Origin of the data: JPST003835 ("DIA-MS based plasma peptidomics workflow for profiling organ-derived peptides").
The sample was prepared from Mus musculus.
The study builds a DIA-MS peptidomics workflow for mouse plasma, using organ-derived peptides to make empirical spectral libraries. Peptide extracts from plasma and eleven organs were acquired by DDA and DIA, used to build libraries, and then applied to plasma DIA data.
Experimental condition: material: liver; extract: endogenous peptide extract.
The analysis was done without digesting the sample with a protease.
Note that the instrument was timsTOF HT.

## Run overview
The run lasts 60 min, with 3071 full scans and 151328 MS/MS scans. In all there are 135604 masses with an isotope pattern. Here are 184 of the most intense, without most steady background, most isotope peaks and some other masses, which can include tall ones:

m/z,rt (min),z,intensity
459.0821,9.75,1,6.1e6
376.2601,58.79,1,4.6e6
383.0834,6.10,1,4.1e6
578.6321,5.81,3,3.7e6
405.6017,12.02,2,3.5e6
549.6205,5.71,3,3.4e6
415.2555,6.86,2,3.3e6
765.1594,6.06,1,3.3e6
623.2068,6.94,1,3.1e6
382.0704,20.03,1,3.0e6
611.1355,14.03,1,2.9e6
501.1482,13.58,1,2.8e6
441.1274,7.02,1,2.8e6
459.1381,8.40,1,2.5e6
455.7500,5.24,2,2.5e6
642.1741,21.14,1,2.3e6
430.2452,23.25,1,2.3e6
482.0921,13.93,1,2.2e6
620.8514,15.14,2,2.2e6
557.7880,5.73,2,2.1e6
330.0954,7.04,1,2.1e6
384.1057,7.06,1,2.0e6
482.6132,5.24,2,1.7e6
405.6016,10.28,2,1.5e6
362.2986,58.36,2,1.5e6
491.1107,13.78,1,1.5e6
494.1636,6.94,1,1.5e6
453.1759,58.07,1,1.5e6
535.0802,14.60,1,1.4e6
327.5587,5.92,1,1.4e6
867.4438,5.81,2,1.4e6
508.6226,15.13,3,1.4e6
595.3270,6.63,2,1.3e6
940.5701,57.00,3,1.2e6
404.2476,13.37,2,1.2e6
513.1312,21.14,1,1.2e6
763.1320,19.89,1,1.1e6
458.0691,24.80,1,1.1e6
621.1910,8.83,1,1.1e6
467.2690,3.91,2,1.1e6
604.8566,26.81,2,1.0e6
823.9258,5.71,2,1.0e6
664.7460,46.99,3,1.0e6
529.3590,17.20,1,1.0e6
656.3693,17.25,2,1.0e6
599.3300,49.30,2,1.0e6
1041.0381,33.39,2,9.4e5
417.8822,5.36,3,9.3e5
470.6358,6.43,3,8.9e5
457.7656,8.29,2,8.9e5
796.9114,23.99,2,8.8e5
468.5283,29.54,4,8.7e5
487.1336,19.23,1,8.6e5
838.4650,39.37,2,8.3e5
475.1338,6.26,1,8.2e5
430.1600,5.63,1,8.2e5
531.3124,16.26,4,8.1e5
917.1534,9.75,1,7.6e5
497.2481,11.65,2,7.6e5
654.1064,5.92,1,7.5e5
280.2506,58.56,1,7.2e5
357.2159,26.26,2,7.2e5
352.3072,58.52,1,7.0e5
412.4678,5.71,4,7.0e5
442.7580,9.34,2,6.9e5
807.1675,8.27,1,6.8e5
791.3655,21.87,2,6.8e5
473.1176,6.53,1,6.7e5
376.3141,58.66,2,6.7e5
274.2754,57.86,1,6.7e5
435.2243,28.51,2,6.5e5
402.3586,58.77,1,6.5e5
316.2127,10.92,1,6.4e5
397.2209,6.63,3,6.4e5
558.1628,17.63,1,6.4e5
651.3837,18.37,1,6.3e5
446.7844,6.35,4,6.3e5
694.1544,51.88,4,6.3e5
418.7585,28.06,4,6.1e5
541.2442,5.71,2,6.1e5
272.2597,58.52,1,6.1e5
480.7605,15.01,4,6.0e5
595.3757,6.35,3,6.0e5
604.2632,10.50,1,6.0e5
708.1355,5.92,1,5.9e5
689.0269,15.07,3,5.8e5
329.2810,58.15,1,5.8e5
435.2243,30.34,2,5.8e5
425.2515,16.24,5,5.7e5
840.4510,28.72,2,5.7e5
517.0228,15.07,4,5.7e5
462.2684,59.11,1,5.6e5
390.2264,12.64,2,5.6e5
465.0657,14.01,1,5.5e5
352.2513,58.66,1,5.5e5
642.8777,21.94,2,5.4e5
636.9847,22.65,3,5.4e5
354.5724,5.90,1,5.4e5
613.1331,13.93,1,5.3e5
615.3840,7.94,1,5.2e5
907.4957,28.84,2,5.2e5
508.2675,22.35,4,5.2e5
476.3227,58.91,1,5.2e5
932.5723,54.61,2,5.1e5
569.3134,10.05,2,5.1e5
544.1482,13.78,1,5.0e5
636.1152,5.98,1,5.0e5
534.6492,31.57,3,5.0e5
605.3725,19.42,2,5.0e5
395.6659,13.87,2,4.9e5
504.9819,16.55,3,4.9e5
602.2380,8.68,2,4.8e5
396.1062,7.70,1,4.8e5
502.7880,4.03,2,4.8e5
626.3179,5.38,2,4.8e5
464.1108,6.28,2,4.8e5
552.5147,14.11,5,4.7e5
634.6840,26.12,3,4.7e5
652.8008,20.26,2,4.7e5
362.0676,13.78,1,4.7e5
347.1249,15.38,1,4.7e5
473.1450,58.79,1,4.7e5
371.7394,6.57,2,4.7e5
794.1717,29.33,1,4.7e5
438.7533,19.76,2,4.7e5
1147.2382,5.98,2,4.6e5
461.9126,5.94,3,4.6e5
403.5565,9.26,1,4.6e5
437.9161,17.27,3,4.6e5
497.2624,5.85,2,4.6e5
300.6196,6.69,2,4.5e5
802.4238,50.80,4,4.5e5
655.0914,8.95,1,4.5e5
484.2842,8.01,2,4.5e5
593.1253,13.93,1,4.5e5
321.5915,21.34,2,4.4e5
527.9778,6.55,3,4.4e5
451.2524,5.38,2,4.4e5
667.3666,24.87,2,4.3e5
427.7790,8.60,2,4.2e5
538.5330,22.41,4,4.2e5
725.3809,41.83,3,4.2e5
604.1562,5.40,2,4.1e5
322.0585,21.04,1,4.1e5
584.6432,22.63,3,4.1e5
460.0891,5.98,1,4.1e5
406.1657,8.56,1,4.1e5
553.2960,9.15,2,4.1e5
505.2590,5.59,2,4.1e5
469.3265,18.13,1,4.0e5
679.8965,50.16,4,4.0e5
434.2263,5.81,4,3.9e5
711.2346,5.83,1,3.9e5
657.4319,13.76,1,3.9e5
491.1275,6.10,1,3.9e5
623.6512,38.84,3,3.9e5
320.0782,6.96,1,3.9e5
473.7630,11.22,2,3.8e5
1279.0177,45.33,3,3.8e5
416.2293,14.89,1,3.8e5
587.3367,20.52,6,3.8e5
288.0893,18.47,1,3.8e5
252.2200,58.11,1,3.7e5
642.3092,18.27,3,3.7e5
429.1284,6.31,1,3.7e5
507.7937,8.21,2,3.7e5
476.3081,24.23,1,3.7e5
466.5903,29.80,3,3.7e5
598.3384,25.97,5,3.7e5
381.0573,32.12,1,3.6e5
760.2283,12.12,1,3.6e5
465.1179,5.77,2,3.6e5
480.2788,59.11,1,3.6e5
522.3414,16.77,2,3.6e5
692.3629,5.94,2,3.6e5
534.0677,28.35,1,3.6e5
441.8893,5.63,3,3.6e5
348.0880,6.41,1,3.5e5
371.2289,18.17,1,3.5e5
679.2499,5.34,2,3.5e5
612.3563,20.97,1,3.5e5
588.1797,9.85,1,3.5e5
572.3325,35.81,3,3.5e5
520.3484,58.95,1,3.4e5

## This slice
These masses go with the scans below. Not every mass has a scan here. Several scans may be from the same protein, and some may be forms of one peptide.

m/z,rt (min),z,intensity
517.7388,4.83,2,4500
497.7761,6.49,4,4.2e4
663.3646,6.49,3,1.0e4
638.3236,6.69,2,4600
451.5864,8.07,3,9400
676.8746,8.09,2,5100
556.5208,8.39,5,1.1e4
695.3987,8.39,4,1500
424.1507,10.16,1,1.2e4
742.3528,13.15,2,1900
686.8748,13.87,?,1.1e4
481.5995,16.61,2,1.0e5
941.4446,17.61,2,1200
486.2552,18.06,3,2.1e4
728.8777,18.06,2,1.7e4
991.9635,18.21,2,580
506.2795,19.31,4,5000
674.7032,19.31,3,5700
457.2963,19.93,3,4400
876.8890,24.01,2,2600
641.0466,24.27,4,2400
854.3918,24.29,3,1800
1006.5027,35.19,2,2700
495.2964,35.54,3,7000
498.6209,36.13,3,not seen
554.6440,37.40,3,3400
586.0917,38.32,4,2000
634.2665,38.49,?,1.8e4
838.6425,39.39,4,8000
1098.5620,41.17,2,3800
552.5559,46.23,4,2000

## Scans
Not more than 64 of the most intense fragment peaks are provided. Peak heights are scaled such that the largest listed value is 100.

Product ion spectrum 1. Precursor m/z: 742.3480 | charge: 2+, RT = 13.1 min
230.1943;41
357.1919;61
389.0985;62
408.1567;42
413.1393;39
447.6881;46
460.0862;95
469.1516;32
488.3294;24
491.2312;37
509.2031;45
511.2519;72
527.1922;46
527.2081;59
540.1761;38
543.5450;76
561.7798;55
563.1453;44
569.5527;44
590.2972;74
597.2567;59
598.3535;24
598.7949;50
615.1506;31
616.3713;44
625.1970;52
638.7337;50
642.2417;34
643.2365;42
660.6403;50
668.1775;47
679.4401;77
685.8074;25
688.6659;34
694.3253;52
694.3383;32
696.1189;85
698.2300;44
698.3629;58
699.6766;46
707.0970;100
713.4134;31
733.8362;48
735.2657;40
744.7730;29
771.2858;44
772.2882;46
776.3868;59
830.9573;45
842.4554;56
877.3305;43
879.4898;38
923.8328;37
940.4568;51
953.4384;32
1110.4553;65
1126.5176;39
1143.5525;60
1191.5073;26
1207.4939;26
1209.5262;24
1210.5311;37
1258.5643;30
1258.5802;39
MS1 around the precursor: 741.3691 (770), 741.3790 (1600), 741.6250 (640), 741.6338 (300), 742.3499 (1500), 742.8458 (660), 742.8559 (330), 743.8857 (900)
Interpretation: PQDGEDEPELVQK - confident, 99%
From: ATP-dependent Clp protease proteolytic subunit, mitochondrial (Clpp, O88696)
Fragment assignments: 1110.4553 is b10, 1143.5525 is y10, 527.2081 is b5, 842.4554 is y7, 940.4568 is y8-NH3, 733.8362 is precursor-NH3^2, 509.2031 is b5-H2O, 616.3713 is y5, 771.2858 is b7, 1126.5176 is y10-NH3, 1258.5802 is y11, 642.2417 is b6, 713.4134 is y6, 1191.5073 is b11-H2O, 1209.5262 is b11, 598.3535 is y5-H2O

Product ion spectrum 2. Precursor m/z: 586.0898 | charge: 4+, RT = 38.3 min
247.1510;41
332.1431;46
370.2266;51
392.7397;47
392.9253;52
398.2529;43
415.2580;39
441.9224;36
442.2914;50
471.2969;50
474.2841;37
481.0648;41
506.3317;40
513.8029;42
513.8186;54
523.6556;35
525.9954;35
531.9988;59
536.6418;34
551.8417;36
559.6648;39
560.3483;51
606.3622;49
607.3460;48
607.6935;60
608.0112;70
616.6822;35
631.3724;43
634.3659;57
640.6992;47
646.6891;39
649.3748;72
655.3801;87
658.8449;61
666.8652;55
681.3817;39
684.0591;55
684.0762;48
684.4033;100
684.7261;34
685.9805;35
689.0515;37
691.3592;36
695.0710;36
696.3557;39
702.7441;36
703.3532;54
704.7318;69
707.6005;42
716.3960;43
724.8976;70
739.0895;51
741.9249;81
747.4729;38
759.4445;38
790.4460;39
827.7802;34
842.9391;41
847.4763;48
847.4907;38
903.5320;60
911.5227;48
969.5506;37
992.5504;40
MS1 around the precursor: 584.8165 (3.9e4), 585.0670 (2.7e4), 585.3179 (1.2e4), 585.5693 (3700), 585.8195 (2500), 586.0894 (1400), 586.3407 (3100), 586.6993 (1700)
Interpretation: KYPFILPHQQVDKGAIKFVL - probable, 90%
From: Malignant T-cell-amplified sequence 1 (Mcts1, Q9DB27) (or a close relative)
Fragment assignments: 655.3801 is b17^3, 741.9249 is y13^2, 649.3748 is b5, 724.8976 is b12-H2O^2, 903.5320 is y16^2, 684.0591 is y18^3, 506.3317 is y4, 790.4460 is y14^2, 747.4729 is y7

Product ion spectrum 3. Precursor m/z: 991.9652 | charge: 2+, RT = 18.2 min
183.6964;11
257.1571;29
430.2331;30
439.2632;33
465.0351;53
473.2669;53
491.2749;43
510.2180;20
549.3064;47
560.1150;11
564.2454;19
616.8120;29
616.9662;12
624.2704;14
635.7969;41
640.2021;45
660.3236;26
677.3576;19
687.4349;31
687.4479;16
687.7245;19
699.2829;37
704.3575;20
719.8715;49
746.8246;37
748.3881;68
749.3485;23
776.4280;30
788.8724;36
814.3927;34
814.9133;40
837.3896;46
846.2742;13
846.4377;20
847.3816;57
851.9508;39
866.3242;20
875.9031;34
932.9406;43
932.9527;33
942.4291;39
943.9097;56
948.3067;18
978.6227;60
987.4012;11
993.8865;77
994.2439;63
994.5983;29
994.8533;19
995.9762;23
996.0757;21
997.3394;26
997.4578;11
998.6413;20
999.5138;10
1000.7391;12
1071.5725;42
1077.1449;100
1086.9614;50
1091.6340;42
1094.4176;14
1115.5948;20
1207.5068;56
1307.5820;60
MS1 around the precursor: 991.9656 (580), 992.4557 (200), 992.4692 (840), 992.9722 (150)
Interpretation: PPQDGEDEPELVQKETAT - possible, 55%; alternatively something unlisted - possible, 45%
From: ATP-dependent Clp protease proteolytic subunit, mitochondrial (Clpp, O88696), if the peptide is right
Fragment assignments: 1207.5068 is b11, 549.3064 is y10-H2O^2, 837.3896 is b15-H2O^2, 776.4280 is y7, 660.3236 is y6-NH3, 1115.5948 is y10, 677.3576 is y6, 624.2704 is b6, 1094.4176 is b10

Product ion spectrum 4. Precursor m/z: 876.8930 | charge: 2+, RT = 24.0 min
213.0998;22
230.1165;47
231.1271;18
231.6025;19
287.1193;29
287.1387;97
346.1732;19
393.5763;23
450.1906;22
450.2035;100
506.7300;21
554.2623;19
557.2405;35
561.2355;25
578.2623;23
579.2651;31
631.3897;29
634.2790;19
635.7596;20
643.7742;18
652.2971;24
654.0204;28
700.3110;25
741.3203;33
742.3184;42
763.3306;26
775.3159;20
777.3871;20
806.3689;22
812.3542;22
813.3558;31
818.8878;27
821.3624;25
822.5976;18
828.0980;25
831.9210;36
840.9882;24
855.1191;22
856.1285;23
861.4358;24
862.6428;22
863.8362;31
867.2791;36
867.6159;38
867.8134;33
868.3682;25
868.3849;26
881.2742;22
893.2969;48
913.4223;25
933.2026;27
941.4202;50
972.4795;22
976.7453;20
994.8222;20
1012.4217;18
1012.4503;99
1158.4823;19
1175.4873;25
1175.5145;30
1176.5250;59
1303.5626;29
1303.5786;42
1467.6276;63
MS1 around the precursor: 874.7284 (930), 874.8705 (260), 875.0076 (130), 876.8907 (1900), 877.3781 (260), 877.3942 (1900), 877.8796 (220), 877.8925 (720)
Interpretation: (ac)-VDYHAANQAYQYGPN - probable, 95%
From: Alpha-actinin-4 (Actn4, P57780)
Fragment assignments: 450.2035 is y4, 1012.4503 is b9, 287.1387 is y3, 941.4202 is b8, 230.1165 is y2, 557.2405 is b4, 741.3203 is y6, 579.2651 is b10-H2O^2, 813.3558 is b7, 1175.5145 is b10, 1303.5626 is b11, 561.2355 is y5-NH3, 868.3682 is precursor-NH3^2, 913.4223 is a8, 652.2971 is b11^2, 578.2623 is y5, 812.3542 is y7, 506.7300 is b9^2, 1158.4823 is b10-NH3, 643.7742 is b11-NH3^2

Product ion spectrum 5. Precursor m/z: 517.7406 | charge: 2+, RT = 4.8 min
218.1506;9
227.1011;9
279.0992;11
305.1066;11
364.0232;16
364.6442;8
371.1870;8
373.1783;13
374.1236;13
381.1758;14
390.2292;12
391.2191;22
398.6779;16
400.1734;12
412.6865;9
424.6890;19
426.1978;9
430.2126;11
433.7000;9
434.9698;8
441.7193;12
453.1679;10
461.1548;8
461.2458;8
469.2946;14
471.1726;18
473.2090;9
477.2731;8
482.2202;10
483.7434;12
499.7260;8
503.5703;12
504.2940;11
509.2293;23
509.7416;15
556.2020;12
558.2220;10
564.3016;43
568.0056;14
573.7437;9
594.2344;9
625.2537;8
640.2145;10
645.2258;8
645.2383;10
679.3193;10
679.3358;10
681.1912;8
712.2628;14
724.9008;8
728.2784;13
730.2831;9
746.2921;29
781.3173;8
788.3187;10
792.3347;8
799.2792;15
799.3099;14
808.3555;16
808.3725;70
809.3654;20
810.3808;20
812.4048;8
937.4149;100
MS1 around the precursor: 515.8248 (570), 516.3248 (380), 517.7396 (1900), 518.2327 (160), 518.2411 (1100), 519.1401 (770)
Interpretation: PEEDSSTAKA - confident, 99%
From: Molybdenum cofactor biosynthesis protein 1 (Mocs1, Q5RKZ7)
Fragment assignments: 937.4149 is y9, 808.3725 is y8, 564.3016 is y6, 746.2921 is b7, 509.2293 is precursor-NH3^2, 471.1726 is b4, 799.3099 is b8-H2O, 728.2784 is b7-H2O, 374.1236 is int. EED, 390.2292 is y4, 645.2383 is b6, 453.1679 is b4-H2O, 679.3193 is y7, 218.1506 is y2, 227.1011 is b2, 473.2090 is b9^2, 461.1548 is int. EEDS, 477.2731 is y5

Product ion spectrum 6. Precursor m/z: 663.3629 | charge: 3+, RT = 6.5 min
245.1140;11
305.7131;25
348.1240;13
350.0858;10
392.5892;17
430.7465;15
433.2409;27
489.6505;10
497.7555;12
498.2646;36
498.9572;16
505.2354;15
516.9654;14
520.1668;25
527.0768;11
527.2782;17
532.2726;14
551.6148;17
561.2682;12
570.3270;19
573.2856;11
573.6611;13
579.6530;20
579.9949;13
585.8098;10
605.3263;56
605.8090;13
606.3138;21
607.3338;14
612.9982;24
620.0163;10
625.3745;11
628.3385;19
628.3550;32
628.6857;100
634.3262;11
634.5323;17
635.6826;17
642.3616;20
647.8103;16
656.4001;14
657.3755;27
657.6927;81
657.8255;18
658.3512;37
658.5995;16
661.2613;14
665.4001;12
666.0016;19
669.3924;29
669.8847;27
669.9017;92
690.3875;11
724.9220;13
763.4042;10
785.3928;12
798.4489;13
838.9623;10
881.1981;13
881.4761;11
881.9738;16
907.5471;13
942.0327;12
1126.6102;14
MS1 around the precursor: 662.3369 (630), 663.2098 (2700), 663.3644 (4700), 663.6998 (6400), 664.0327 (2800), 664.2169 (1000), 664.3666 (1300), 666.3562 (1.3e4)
Interpretation: ARSYKKMESKKRELFS - probable, 90%
From: Thiol S-methyltransferase TMT1B (Tmt1b, Q9DD20)
Fragment assignments: 657.6927 is precursor-NH3^3, 605.3263 is b10^2, 433.2409 is b7^2, 532.2726 is b9-H2O^2, 907.5471 is y7, 497.7555 is b8^2, 942.0327 is b15^2, 634.3262 is y5-NH3

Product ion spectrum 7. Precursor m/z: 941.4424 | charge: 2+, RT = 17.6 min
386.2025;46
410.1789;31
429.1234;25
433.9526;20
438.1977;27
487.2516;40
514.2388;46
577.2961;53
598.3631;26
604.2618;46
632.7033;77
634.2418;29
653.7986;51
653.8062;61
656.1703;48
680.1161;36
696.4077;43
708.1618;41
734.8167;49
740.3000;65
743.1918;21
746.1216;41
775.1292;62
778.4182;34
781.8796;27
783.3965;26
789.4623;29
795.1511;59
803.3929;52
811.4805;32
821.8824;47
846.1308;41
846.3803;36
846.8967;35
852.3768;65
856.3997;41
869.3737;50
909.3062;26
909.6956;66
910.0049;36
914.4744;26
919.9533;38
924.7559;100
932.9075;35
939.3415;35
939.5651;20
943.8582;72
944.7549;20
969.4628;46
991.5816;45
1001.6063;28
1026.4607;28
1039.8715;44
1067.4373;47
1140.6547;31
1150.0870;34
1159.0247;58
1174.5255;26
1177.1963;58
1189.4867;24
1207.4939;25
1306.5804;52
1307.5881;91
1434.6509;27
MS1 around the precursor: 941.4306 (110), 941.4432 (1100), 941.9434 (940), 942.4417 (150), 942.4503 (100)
Interpretation: PPQDGEDEPELVQKETA - probable, 90%
From: ATP-dependent Clp protease proteolytic subunit, mitochondrial (Clpp, O88696)
Fragment assignments: 1306.5804 is b12, 846.3803 is b15^2, 932.9075 is precursor-NH3^2, 781.8796 is b14^2, 438.1977 is b4, 1434.6509 is b13, 1207.4939 is b11, 1189.4867 is b11-H2O

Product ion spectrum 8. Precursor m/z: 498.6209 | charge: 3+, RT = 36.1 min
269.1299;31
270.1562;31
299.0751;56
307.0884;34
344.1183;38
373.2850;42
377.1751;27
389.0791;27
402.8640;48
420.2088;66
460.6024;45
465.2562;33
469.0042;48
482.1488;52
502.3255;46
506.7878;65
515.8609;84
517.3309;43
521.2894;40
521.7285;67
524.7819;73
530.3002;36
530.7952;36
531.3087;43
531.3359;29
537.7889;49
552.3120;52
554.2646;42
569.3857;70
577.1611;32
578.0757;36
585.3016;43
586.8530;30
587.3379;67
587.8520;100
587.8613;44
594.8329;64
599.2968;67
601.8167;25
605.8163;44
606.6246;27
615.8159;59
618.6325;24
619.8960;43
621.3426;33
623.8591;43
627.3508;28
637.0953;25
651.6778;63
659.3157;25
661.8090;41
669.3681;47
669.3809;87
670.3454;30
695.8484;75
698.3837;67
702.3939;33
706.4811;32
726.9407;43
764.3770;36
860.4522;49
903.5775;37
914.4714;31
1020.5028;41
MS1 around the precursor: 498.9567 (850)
Interpretation: unknown

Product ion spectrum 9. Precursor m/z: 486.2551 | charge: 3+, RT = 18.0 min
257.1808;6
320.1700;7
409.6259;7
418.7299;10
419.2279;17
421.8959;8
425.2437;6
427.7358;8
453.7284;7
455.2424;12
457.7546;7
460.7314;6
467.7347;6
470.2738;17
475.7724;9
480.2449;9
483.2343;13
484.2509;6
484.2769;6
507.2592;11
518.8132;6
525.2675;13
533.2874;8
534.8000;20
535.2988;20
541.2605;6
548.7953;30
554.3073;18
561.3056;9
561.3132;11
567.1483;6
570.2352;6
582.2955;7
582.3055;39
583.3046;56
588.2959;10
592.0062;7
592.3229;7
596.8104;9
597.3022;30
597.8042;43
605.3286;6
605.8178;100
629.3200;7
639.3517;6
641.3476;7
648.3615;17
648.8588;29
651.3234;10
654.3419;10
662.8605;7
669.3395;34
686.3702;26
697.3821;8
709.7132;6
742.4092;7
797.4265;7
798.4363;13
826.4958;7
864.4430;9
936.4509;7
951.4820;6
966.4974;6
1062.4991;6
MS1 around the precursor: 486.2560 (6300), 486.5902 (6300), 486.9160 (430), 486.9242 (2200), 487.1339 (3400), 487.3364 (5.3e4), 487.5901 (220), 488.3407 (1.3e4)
Interpretation: RYYVSKGLENID - confident, 99%
From: NADH dehydrogenase [ubiquinone] 1 alpha subcomplex subunit 1 (Ndufa1, O35683)
Fragment assignments: 605.8178 is b10^2, 597.8042 is b10-NH3^2 M+1, 582.3055 is b4, 669.3395 is b5, 548.7953 is b9^2, 597.3022 is b10-NH3^2, 554.3073 is a4, 483.2343 is b3, 455.2424 is a3, 418.7299 is b7-H2O^2, 651.3234 is b5-H2O, 596.8104 is b10-H2O^2, 480.2449 is precursor-H2O^3, 427.7358 is b7^2, 797.4265 is b6, 320.1700 is b2, 641.3476 is a5, 484.2769 is b8^2

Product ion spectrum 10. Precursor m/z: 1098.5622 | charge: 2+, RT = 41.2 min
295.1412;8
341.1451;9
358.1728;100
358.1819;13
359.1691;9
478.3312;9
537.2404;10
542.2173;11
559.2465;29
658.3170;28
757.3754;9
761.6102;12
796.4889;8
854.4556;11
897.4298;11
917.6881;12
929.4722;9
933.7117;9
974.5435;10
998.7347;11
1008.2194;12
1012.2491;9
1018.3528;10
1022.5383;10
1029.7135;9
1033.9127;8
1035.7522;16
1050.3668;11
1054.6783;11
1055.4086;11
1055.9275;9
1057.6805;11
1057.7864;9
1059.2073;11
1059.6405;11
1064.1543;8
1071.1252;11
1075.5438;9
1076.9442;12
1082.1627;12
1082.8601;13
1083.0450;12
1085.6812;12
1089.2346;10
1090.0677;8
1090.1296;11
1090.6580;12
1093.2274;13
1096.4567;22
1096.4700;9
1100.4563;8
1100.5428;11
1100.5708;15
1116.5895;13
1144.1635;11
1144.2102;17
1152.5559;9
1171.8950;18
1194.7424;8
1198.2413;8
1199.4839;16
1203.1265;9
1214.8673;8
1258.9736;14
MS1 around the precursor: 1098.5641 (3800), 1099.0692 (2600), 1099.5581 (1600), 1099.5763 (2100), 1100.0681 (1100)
Interpretation: IAALLSPYSYSTTAVVSNPQN - probable, 90%
From: Transthyretin (Ttr, P07309)
Fragment assignments: 358.1728 is y3, 559.2465 is y5, 658.3170 is y6, 542.2173 is y5-NH3, 757.3754 is y7, 341.1451 is y3-NH3, 929.4722 is y9

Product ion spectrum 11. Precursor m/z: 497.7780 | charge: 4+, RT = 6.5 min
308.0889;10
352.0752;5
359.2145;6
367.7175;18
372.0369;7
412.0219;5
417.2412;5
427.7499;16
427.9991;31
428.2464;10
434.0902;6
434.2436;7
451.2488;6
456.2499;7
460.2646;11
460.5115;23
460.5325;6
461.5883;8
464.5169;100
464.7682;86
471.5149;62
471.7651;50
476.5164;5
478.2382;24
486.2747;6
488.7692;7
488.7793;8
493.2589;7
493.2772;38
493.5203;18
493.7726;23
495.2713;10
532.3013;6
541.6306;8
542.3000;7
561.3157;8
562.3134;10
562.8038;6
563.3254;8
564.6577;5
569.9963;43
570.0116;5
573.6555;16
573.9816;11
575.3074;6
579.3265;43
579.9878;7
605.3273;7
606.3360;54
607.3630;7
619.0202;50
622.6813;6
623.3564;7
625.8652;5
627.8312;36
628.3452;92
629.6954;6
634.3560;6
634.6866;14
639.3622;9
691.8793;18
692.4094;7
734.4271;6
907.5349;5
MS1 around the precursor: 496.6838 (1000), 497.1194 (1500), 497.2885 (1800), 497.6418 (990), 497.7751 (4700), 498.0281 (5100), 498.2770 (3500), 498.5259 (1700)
Interpretation: ARSYKKMESKKRELFS - confident, 99%
From: Thiol S-methyltransferase TMT1B (Tmt1b, Q9DD20)
Fragment assignments: 628.3452 is b15^3, 606.3360 is b5, 579.3265 is b14^3, 493.2772 is precursor-H2O^4, 627.8312 is y10^2, 478.2382 is b4, 493.7726 is precursor-NH3^4 M+1, 691.8793 is y11^2, 493.5203 is precursor-NH3^4, 367.7175 is b6^2, 562.3134 is y9^2, 488.7793 is y8-H2O^2, 461.5883 is y11^3, 541.6306 is b13^3, 605.3273 is b10^2, 734.4271 is b6, 907.5349 is y7

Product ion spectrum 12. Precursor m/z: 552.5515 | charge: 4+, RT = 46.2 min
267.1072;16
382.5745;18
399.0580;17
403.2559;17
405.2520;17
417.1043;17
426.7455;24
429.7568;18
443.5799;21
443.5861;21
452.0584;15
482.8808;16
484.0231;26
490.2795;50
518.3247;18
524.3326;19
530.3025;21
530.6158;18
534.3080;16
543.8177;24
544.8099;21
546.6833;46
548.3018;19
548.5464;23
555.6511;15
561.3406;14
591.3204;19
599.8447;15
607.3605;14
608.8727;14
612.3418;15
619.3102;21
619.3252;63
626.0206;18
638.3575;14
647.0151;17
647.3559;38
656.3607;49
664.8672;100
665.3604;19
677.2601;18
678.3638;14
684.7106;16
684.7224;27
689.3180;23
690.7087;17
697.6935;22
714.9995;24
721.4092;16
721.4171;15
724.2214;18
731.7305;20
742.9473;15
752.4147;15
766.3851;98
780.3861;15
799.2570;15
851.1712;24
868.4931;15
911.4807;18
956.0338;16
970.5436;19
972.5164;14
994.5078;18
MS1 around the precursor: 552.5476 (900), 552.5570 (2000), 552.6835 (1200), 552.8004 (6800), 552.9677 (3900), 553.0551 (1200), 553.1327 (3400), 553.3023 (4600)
Interpretation: ARVYEFLDKLDVVRSFLH - probable, 90%
From: 26S proteasome non-ATPase regulatory subunit 3 (Psmd3, P14685)
Fragment assignments: 664.8672 is y11^2, 766.3851 is b6, 619.3252 is b5, 490.2795 is b4, 656.3607 is y11-NH3^2, 443.5799 is y11^3, 530.3025 is y13^3, 548.3018 is precursor-NH3^4, 591.3204 is a5, 994.5078 is b8, 647.0151 is b16^3, 684.7106 is b17^3, 534.3080 is y9-H2O^2, 721.4092 is y12^2, 607.3605 is y10^2, 972.5164 is y8

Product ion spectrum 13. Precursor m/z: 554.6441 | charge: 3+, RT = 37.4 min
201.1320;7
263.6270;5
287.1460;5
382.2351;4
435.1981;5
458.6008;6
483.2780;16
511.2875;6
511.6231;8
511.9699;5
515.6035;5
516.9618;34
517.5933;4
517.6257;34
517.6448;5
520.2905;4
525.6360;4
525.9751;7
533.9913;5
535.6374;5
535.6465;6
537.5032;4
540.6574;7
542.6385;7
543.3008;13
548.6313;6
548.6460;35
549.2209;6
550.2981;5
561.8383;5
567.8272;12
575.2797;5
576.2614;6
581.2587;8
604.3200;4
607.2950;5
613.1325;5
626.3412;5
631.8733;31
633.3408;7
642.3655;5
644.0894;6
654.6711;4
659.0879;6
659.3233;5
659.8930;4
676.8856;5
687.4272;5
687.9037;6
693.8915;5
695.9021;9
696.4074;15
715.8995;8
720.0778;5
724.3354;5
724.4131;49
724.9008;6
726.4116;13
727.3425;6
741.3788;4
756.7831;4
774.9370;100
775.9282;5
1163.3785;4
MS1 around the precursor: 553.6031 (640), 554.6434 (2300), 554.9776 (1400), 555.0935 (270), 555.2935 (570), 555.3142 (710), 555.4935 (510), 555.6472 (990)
Interpretation: (ac)-ATGQKLMRAIRVFE - confident, 99%
From: Quinone oxidoreductase (Cryz, P47199)
Fragment assignments: 774.9370 is y13^2, 724.4131 is y12^2, 516.9618 is y13^3, 631.8733 is y10^2, 483.2780 is y12^3, 696.4074 is y11^2 M+1, 567.8272 is y9^2, 695.9021 is y11^2, 715.8995 is y12-NH3^2, 511.2875 is y8^2, 550.2981 is y4

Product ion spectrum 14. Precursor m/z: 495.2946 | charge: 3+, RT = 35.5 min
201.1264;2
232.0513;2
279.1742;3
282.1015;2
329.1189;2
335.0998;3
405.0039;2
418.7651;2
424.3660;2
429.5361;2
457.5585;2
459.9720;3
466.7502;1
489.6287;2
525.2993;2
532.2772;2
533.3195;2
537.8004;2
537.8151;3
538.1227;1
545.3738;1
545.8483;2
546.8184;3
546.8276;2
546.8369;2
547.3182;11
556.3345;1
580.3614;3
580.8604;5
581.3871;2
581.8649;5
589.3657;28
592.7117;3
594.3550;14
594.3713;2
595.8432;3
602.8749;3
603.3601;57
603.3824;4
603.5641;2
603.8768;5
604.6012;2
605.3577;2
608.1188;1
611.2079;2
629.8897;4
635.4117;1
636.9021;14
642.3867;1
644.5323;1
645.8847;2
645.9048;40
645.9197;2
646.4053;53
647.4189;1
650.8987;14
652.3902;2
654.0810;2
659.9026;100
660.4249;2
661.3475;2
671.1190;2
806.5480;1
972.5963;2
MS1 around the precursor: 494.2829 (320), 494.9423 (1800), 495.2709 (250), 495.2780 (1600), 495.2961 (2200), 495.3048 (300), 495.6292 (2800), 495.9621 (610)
Interpretation: EVQRVLRPGGLLF - unlikely, 35%; alternatively something unlisted - likely, 65%
From: Thiol S-methyltransferase TMT1B (Tmt1b, Q9DD20), if the peptide is right
Fragment assignments: 659.9026 is b12^2, 603.3601 is y6, 594.3550 is b11-H2O^2, 650.8987 is b12-H2O^2, 537.8151 is b10-H2O^2, 546.8184 is b10^2, 279.1742 is y2, 489.6287 is precursor-NH3^3, 201.1264 is a2

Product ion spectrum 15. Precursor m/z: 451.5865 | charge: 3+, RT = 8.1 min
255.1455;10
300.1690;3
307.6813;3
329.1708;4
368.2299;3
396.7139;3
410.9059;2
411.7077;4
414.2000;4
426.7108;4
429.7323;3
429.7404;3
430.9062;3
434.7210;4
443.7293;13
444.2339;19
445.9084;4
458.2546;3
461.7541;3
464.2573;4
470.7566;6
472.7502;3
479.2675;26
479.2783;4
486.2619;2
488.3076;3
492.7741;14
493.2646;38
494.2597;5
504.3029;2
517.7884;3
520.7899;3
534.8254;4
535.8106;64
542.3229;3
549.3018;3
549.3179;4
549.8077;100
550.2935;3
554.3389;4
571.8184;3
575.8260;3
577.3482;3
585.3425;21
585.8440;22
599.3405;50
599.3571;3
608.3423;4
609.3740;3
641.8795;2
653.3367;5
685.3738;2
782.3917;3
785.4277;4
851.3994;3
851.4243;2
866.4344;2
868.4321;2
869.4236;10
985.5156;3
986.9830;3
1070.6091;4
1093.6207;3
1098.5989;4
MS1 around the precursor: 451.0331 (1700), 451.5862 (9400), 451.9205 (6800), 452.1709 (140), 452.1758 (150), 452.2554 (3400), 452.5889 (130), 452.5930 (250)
Interpretation: SARARAGESVLVH - confident, 99%
From: Quinone oxidoreductase (Cryz, P47199)
Fragment assignments: 549.8077 is b11^2, 599.3405 is b12^2, 493.2646 is b10^2, 443.7293 is b9^2, 255.1455 is y2, 869.4236 is b9-NH3, 445.9084 is precursor-NH3^3, 1070.6091 is a11, 554.3389 is y5, 434.7210 is b9-H2O^2, 1098.5989 is b11, 985.5156 is b10, 782.3917 is b8-NH3, 368.2299 is y3, 542.3229 is b5, 868.4321 is b9-H2O

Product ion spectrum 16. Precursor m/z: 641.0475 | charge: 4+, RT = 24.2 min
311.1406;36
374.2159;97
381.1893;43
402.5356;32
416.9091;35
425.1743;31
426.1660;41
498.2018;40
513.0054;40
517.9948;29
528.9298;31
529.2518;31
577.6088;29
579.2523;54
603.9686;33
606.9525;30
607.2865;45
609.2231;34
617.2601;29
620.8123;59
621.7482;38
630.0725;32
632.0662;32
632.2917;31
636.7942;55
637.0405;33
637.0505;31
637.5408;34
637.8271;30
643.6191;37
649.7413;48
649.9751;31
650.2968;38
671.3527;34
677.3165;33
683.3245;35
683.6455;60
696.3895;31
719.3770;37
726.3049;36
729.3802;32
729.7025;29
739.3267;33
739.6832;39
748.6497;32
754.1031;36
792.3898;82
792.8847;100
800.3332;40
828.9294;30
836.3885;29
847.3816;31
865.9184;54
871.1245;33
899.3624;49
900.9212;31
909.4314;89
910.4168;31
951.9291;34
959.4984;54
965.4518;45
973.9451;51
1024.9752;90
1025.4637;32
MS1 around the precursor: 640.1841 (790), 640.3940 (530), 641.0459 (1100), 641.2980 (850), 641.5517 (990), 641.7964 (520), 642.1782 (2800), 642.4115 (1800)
Interpretation: QAGADATESFEDVGHSPDAREMLK - probable, 90%
From: Cytochrome b5 type B (Cyb5b, Q9CQX2)
Fragment assignments: 792.8847 is y14^2 M+1, 374.2159 is y6^2, 909.4314 is y16^2, 792.3898 is y14^2, 620.8123 is y11^2, 636.7942 is precursor-NH3^4, 865.9184 is y15^2, 959.4984 is y8, 973.9451 is y17^2, 899.3624 is b18-NH3^2, 965.4518 is y17-NH3^2, 381.1893 is int. VGHS, 426.1660 is b5-NH3, 311.1406 is b4-NH3, 726.3049 is b8-H2O, 683.3245 is y18^3, 637.0405 is precursor-NH3^4 M+1, 900.9212 is y16-NH3^2, 425.1743 is b5-H2O, 637.0505 is precursor-NH3^4 M+1, 577.6088 is y15^3

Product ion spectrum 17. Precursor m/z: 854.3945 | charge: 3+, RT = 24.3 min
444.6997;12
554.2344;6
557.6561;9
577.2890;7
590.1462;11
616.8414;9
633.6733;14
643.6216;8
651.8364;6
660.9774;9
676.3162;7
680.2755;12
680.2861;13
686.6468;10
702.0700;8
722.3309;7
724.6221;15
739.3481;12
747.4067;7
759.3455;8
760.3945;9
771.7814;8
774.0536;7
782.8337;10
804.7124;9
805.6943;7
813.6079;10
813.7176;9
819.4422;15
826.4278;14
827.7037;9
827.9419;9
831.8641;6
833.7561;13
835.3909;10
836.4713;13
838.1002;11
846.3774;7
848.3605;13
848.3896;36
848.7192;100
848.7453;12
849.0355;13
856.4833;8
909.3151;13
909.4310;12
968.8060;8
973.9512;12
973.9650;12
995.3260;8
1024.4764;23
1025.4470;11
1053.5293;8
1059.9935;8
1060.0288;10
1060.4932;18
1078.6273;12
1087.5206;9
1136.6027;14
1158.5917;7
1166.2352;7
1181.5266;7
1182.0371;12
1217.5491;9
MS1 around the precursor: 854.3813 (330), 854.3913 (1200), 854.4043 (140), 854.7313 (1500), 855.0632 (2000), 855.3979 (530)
Interpretation: QAGADATESFEDVGHSPDAREMLK - probable, 90%
From: Cytochrome b5 type B (Cyb5b, Q9CQX2)
Fragment assignments: 848.7192 is precursor-NH3^3, 848.3896 is precursor-H2O^3, 1024.4764 is y18^2, 1060.4932 is y19^2 M+1, 909.4310 is y16^2, 1182.0371 is y22^2 M+1, 973.9512 is y17^2, 1059.9935 is y19^2, 1181.5266 is y22^2

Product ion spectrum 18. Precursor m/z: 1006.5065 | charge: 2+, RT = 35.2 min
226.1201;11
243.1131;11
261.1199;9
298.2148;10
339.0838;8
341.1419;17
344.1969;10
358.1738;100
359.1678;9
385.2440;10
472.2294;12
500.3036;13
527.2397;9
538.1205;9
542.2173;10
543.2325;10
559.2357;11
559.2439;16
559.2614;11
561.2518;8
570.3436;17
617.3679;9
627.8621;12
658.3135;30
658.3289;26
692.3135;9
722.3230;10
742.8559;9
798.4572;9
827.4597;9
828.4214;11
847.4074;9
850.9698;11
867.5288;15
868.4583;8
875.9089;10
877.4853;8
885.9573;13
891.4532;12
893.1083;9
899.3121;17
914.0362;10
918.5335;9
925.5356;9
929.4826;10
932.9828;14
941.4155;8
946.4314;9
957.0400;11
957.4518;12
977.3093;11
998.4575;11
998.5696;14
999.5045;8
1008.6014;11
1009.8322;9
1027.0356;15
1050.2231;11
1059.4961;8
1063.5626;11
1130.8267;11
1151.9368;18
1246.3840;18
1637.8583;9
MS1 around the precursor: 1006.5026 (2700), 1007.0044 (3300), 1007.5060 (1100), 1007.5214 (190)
Compared with scan 10, the neutral mass is about 184.11 Da lighter. The peaks in common include scan 10's y3, y5, y6 and y9.
Interpretation: ALLSPYSYSTTAVVSNPQN - probable, 90%
From: Transthyretin (Ttr, P07309)
Fragment assignments: 358.1738 is y3, 658.3135 is y6, 341.1419 is y3-NH3, 559.2439 is y5, 828.4214 is y8, 298.2148 is b3, 542.2173 is y5-NH3, 929.4826 is y9, 385.2440 is b4, 261.1199 is y2

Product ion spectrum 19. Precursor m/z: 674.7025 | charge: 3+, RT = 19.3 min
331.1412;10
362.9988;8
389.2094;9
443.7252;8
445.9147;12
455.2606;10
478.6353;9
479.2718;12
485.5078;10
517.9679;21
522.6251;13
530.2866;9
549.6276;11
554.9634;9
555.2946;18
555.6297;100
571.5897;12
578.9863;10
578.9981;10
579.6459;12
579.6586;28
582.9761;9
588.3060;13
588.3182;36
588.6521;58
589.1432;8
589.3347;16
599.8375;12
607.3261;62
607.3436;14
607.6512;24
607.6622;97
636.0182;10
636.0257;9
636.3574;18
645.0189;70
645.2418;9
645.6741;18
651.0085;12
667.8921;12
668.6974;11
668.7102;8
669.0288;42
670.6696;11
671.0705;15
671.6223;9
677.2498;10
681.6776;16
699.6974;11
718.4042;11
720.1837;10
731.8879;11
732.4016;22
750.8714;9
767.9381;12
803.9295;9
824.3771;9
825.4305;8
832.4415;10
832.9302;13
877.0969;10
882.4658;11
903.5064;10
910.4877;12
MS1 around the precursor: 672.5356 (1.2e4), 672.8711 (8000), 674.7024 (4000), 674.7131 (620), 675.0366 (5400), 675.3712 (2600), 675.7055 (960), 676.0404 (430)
Interpretation: SARARAGESVLVHGASGGVGLA - probable, 90%
From: Quinone oxidoreductase (Cryz, P47199)
Fragment assignments: 669.0288 is precursor-NH3^3, 910.4877 is b20^2, 668.6974 is precursor-H2O^3, 731.8879 is y17-H2O^2, 832.4415 is b18^2, 803.9295 is b17^2, 825.4305 is y10, 443.7252 is b9^2

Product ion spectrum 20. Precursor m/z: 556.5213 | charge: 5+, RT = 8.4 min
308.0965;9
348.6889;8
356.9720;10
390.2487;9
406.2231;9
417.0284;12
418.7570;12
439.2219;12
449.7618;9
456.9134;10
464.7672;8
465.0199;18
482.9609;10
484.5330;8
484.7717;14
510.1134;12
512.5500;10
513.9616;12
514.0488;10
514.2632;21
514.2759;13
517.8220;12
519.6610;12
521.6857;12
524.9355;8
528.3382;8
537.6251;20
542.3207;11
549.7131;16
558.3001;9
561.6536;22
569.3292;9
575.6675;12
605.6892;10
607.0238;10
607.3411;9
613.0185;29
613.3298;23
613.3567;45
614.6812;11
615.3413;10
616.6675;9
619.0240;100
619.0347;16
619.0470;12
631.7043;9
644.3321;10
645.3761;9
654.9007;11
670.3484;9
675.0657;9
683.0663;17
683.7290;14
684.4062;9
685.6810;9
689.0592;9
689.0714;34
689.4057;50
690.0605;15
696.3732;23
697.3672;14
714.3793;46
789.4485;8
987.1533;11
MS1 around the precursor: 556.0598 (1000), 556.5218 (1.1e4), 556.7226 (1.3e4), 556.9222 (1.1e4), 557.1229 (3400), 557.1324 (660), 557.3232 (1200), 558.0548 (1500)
Interpretation: RIEDVTPIPSDSTRRKGGRRGRRL - probable, 90%
From: Small ribosomal subunit protein uS11 (Rps14, P62264)
Fragment assignments: 619.0240 is y16^3, 689.4057 is y18^3 M+1, 714.3793 is b6, 689.0714 is y18^3, 613.3298 is b5, 696.3732 is b6-H2O, 514.2632 is b4, 406.2231 is b7^2, 528.3382 is y9^2, 348.6889 is b6-H2O^2

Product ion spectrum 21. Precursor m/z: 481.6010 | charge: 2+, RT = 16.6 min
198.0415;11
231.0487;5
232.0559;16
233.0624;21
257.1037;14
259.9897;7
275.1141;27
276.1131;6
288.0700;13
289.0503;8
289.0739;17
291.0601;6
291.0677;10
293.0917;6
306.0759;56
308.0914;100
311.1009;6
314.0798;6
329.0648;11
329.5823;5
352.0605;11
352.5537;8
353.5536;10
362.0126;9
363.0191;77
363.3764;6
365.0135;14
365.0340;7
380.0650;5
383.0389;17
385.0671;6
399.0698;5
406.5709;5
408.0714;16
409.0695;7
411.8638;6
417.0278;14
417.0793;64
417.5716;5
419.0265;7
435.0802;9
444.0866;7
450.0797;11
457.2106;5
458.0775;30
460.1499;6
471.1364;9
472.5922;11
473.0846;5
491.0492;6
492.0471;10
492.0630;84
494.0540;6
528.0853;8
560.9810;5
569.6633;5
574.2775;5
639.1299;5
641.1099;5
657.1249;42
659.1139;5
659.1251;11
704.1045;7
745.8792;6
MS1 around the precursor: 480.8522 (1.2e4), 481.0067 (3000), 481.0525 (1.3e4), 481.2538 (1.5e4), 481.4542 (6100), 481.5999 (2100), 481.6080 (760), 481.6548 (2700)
Interpretation: no peptide assigned

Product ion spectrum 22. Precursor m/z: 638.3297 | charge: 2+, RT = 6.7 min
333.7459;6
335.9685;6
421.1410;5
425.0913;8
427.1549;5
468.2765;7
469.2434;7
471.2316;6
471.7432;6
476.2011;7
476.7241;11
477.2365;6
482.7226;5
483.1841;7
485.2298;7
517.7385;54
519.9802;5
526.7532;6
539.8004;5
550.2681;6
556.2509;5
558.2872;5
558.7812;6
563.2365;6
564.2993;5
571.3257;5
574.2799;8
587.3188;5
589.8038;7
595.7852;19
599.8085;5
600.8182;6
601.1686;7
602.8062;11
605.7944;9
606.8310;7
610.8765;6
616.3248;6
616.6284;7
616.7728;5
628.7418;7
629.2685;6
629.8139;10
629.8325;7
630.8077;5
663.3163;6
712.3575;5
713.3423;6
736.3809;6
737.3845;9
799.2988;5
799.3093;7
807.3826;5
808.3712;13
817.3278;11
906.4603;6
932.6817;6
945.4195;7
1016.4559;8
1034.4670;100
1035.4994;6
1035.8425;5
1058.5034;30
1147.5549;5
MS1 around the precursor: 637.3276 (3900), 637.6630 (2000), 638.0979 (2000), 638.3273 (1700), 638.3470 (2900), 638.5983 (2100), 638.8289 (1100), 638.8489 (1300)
Compared with scan 5, the neutral mass is about 241.18 Da heavier. Shared peaks include scan 5's y6 and y8. Shifted by that mass: that scan's b2 to 468.2765 (b4 here), b4 to 712.3575 (b6 here).
Interpretation: KLPEEDSSTAKA - probable, 90%
From: Molybdenum cofactor biosynthesis protein 1 (Mocs1, Q5RKZ7)
Fragment assignments: 1034.4670 is y10, 517.7385 is y10^2, 1058.5034 is b10, 808.3712 is y8, 629.8139 is precursor-NH3^2, 574.2799 is y11^2, 1016.4559 is y10-H2O, 468.2765 is b4, 485.2298 is b9-H2O^2, 1147.5549 is y11, 712.3575 is b6, 564.2993 is y6

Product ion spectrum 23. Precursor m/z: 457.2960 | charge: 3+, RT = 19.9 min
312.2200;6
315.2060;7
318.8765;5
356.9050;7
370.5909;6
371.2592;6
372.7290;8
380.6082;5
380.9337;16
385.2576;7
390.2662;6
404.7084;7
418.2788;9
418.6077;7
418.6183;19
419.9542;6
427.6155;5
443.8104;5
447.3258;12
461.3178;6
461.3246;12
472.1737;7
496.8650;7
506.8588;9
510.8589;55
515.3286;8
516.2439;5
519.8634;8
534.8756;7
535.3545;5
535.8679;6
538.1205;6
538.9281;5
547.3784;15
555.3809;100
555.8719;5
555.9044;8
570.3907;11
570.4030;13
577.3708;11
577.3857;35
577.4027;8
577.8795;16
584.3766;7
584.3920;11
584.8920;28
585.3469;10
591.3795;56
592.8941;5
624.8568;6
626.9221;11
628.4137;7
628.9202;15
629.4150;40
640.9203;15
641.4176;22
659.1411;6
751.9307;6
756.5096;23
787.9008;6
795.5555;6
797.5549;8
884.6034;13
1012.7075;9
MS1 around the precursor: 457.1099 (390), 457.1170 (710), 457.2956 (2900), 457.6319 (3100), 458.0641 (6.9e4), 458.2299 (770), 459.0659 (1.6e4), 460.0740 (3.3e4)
Interpretation: (ac)-AFPKKKLRGLVA - confident, 99%
From: N-acetylneuraminate lyase (Npl, Q9DCJ9)
Fragment assignments: 555.3809 is y10^2, 591.3795 is b10^2, 756.5096 is y7, 641.4176 is b11^2 M+1, 640.9203 is b11^2, 628.9202 is y11^2, 884.6034 is y8, 506.8588 is y9^2, 1012.7075 is y9, 515.3286 is y5, 628.4137 is y6, 370.5909 is y10^3

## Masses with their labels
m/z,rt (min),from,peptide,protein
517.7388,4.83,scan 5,PEEDSSTAKA,Mocs1
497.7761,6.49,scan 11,ARSYKKMESKKRELFS,Tmt1b
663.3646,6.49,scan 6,ARSYKKMESKKRELFS,Tmt1b
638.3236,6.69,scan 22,KLPEEDSSTAKA,Mocs1
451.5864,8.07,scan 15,SARARAGESVLVH,Cryz
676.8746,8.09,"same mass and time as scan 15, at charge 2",SARARAGESVLVH,Cryz
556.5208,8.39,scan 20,RIEDVTPIPSDSTRRKGGRRGRRL,Rps14
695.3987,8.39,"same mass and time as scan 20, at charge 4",RIEDVTPIPSDSTRRKGGRRGRRL,Rps14
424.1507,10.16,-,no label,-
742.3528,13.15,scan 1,PQDGEDEPELVQK,Clpp
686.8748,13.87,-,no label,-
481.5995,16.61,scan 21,no label,-
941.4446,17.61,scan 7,PPQDGEDEPELVQKETA,Clpp
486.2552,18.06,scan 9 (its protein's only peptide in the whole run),RYYVSKGLENID,Ndufa1 (rests on one peptide)
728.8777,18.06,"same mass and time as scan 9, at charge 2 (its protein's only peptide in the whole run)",RYYVSKGLENID,Ndufa1 (rests on one peptide)
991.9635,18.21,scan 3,PPQDGEDEPELVQKETAT (uncertain),"Clpp, if the peptide is right"
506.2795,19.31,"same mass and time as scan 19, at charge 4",SARARAGESVLVHGASGGVGLA,Cryz
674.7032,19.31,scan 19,SARARAGESVLVHGASGGVGLA,Cryz
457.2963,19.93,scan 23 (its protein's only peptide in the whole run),(ac)-AFPKKKLRGLVA,Npl (rests on one peptide)
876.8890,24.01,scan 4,(ac)-VDYHAANQAYQYGPN,Actn4
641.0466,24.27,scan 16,QAGADATESFEDVGHSPDAREMLK,Cyb5b
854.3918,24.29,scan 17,QAGADATESFEDVGHSPDAREMLK,Cyb5b
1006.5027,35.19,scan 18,ALLSPYSYSTTAVVSNPQN,Ttr
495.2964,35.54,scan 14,EVQRVLRPGGLLF (only a guess),"Tmt1b, if the peptide is right"
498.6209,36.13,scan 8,no label,-
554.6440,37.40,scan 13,(ac)-ATGQKLMRAIRVFE,Cryz
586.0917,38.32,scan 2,KYPFILPHQQVDKGAIKFVL,Mcts1 (or a close relative)
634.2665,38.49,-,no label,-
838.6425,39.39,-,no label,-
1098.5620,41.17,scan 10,IAALLSPYSYSTTAVVSNPQN,Ttr
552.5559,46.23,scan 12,ARVYEFLDKLDVVRSFLH,Psmd3

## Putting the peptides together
- Scans 1 and 7: 2 peptides of ATP-dependent Clp protease proteolytic subunit, mitochondrial (Clpp, O88696). These scans cover residues 244-260 of its 272 residues. Scan 3 may belong here too.
- Scans 5 and 22: 2 peptides of Molybdenum cofactor biosynthesis protein 1 (Mocs1, Q5RKZ7). These scans cover residues 280-291 of its 636 residues.
- Scans 10 and 18: 2 peptides of Transthyretin (Ttr, P07309). These scans cover residues 127-147 of its 147 residues.
- Scans 13, 15 and 19: 3 peptides of Quinone oxidoreductase (Cryz, P47199). These scans cover residues 2-15 and 143-164 of its 331 residues.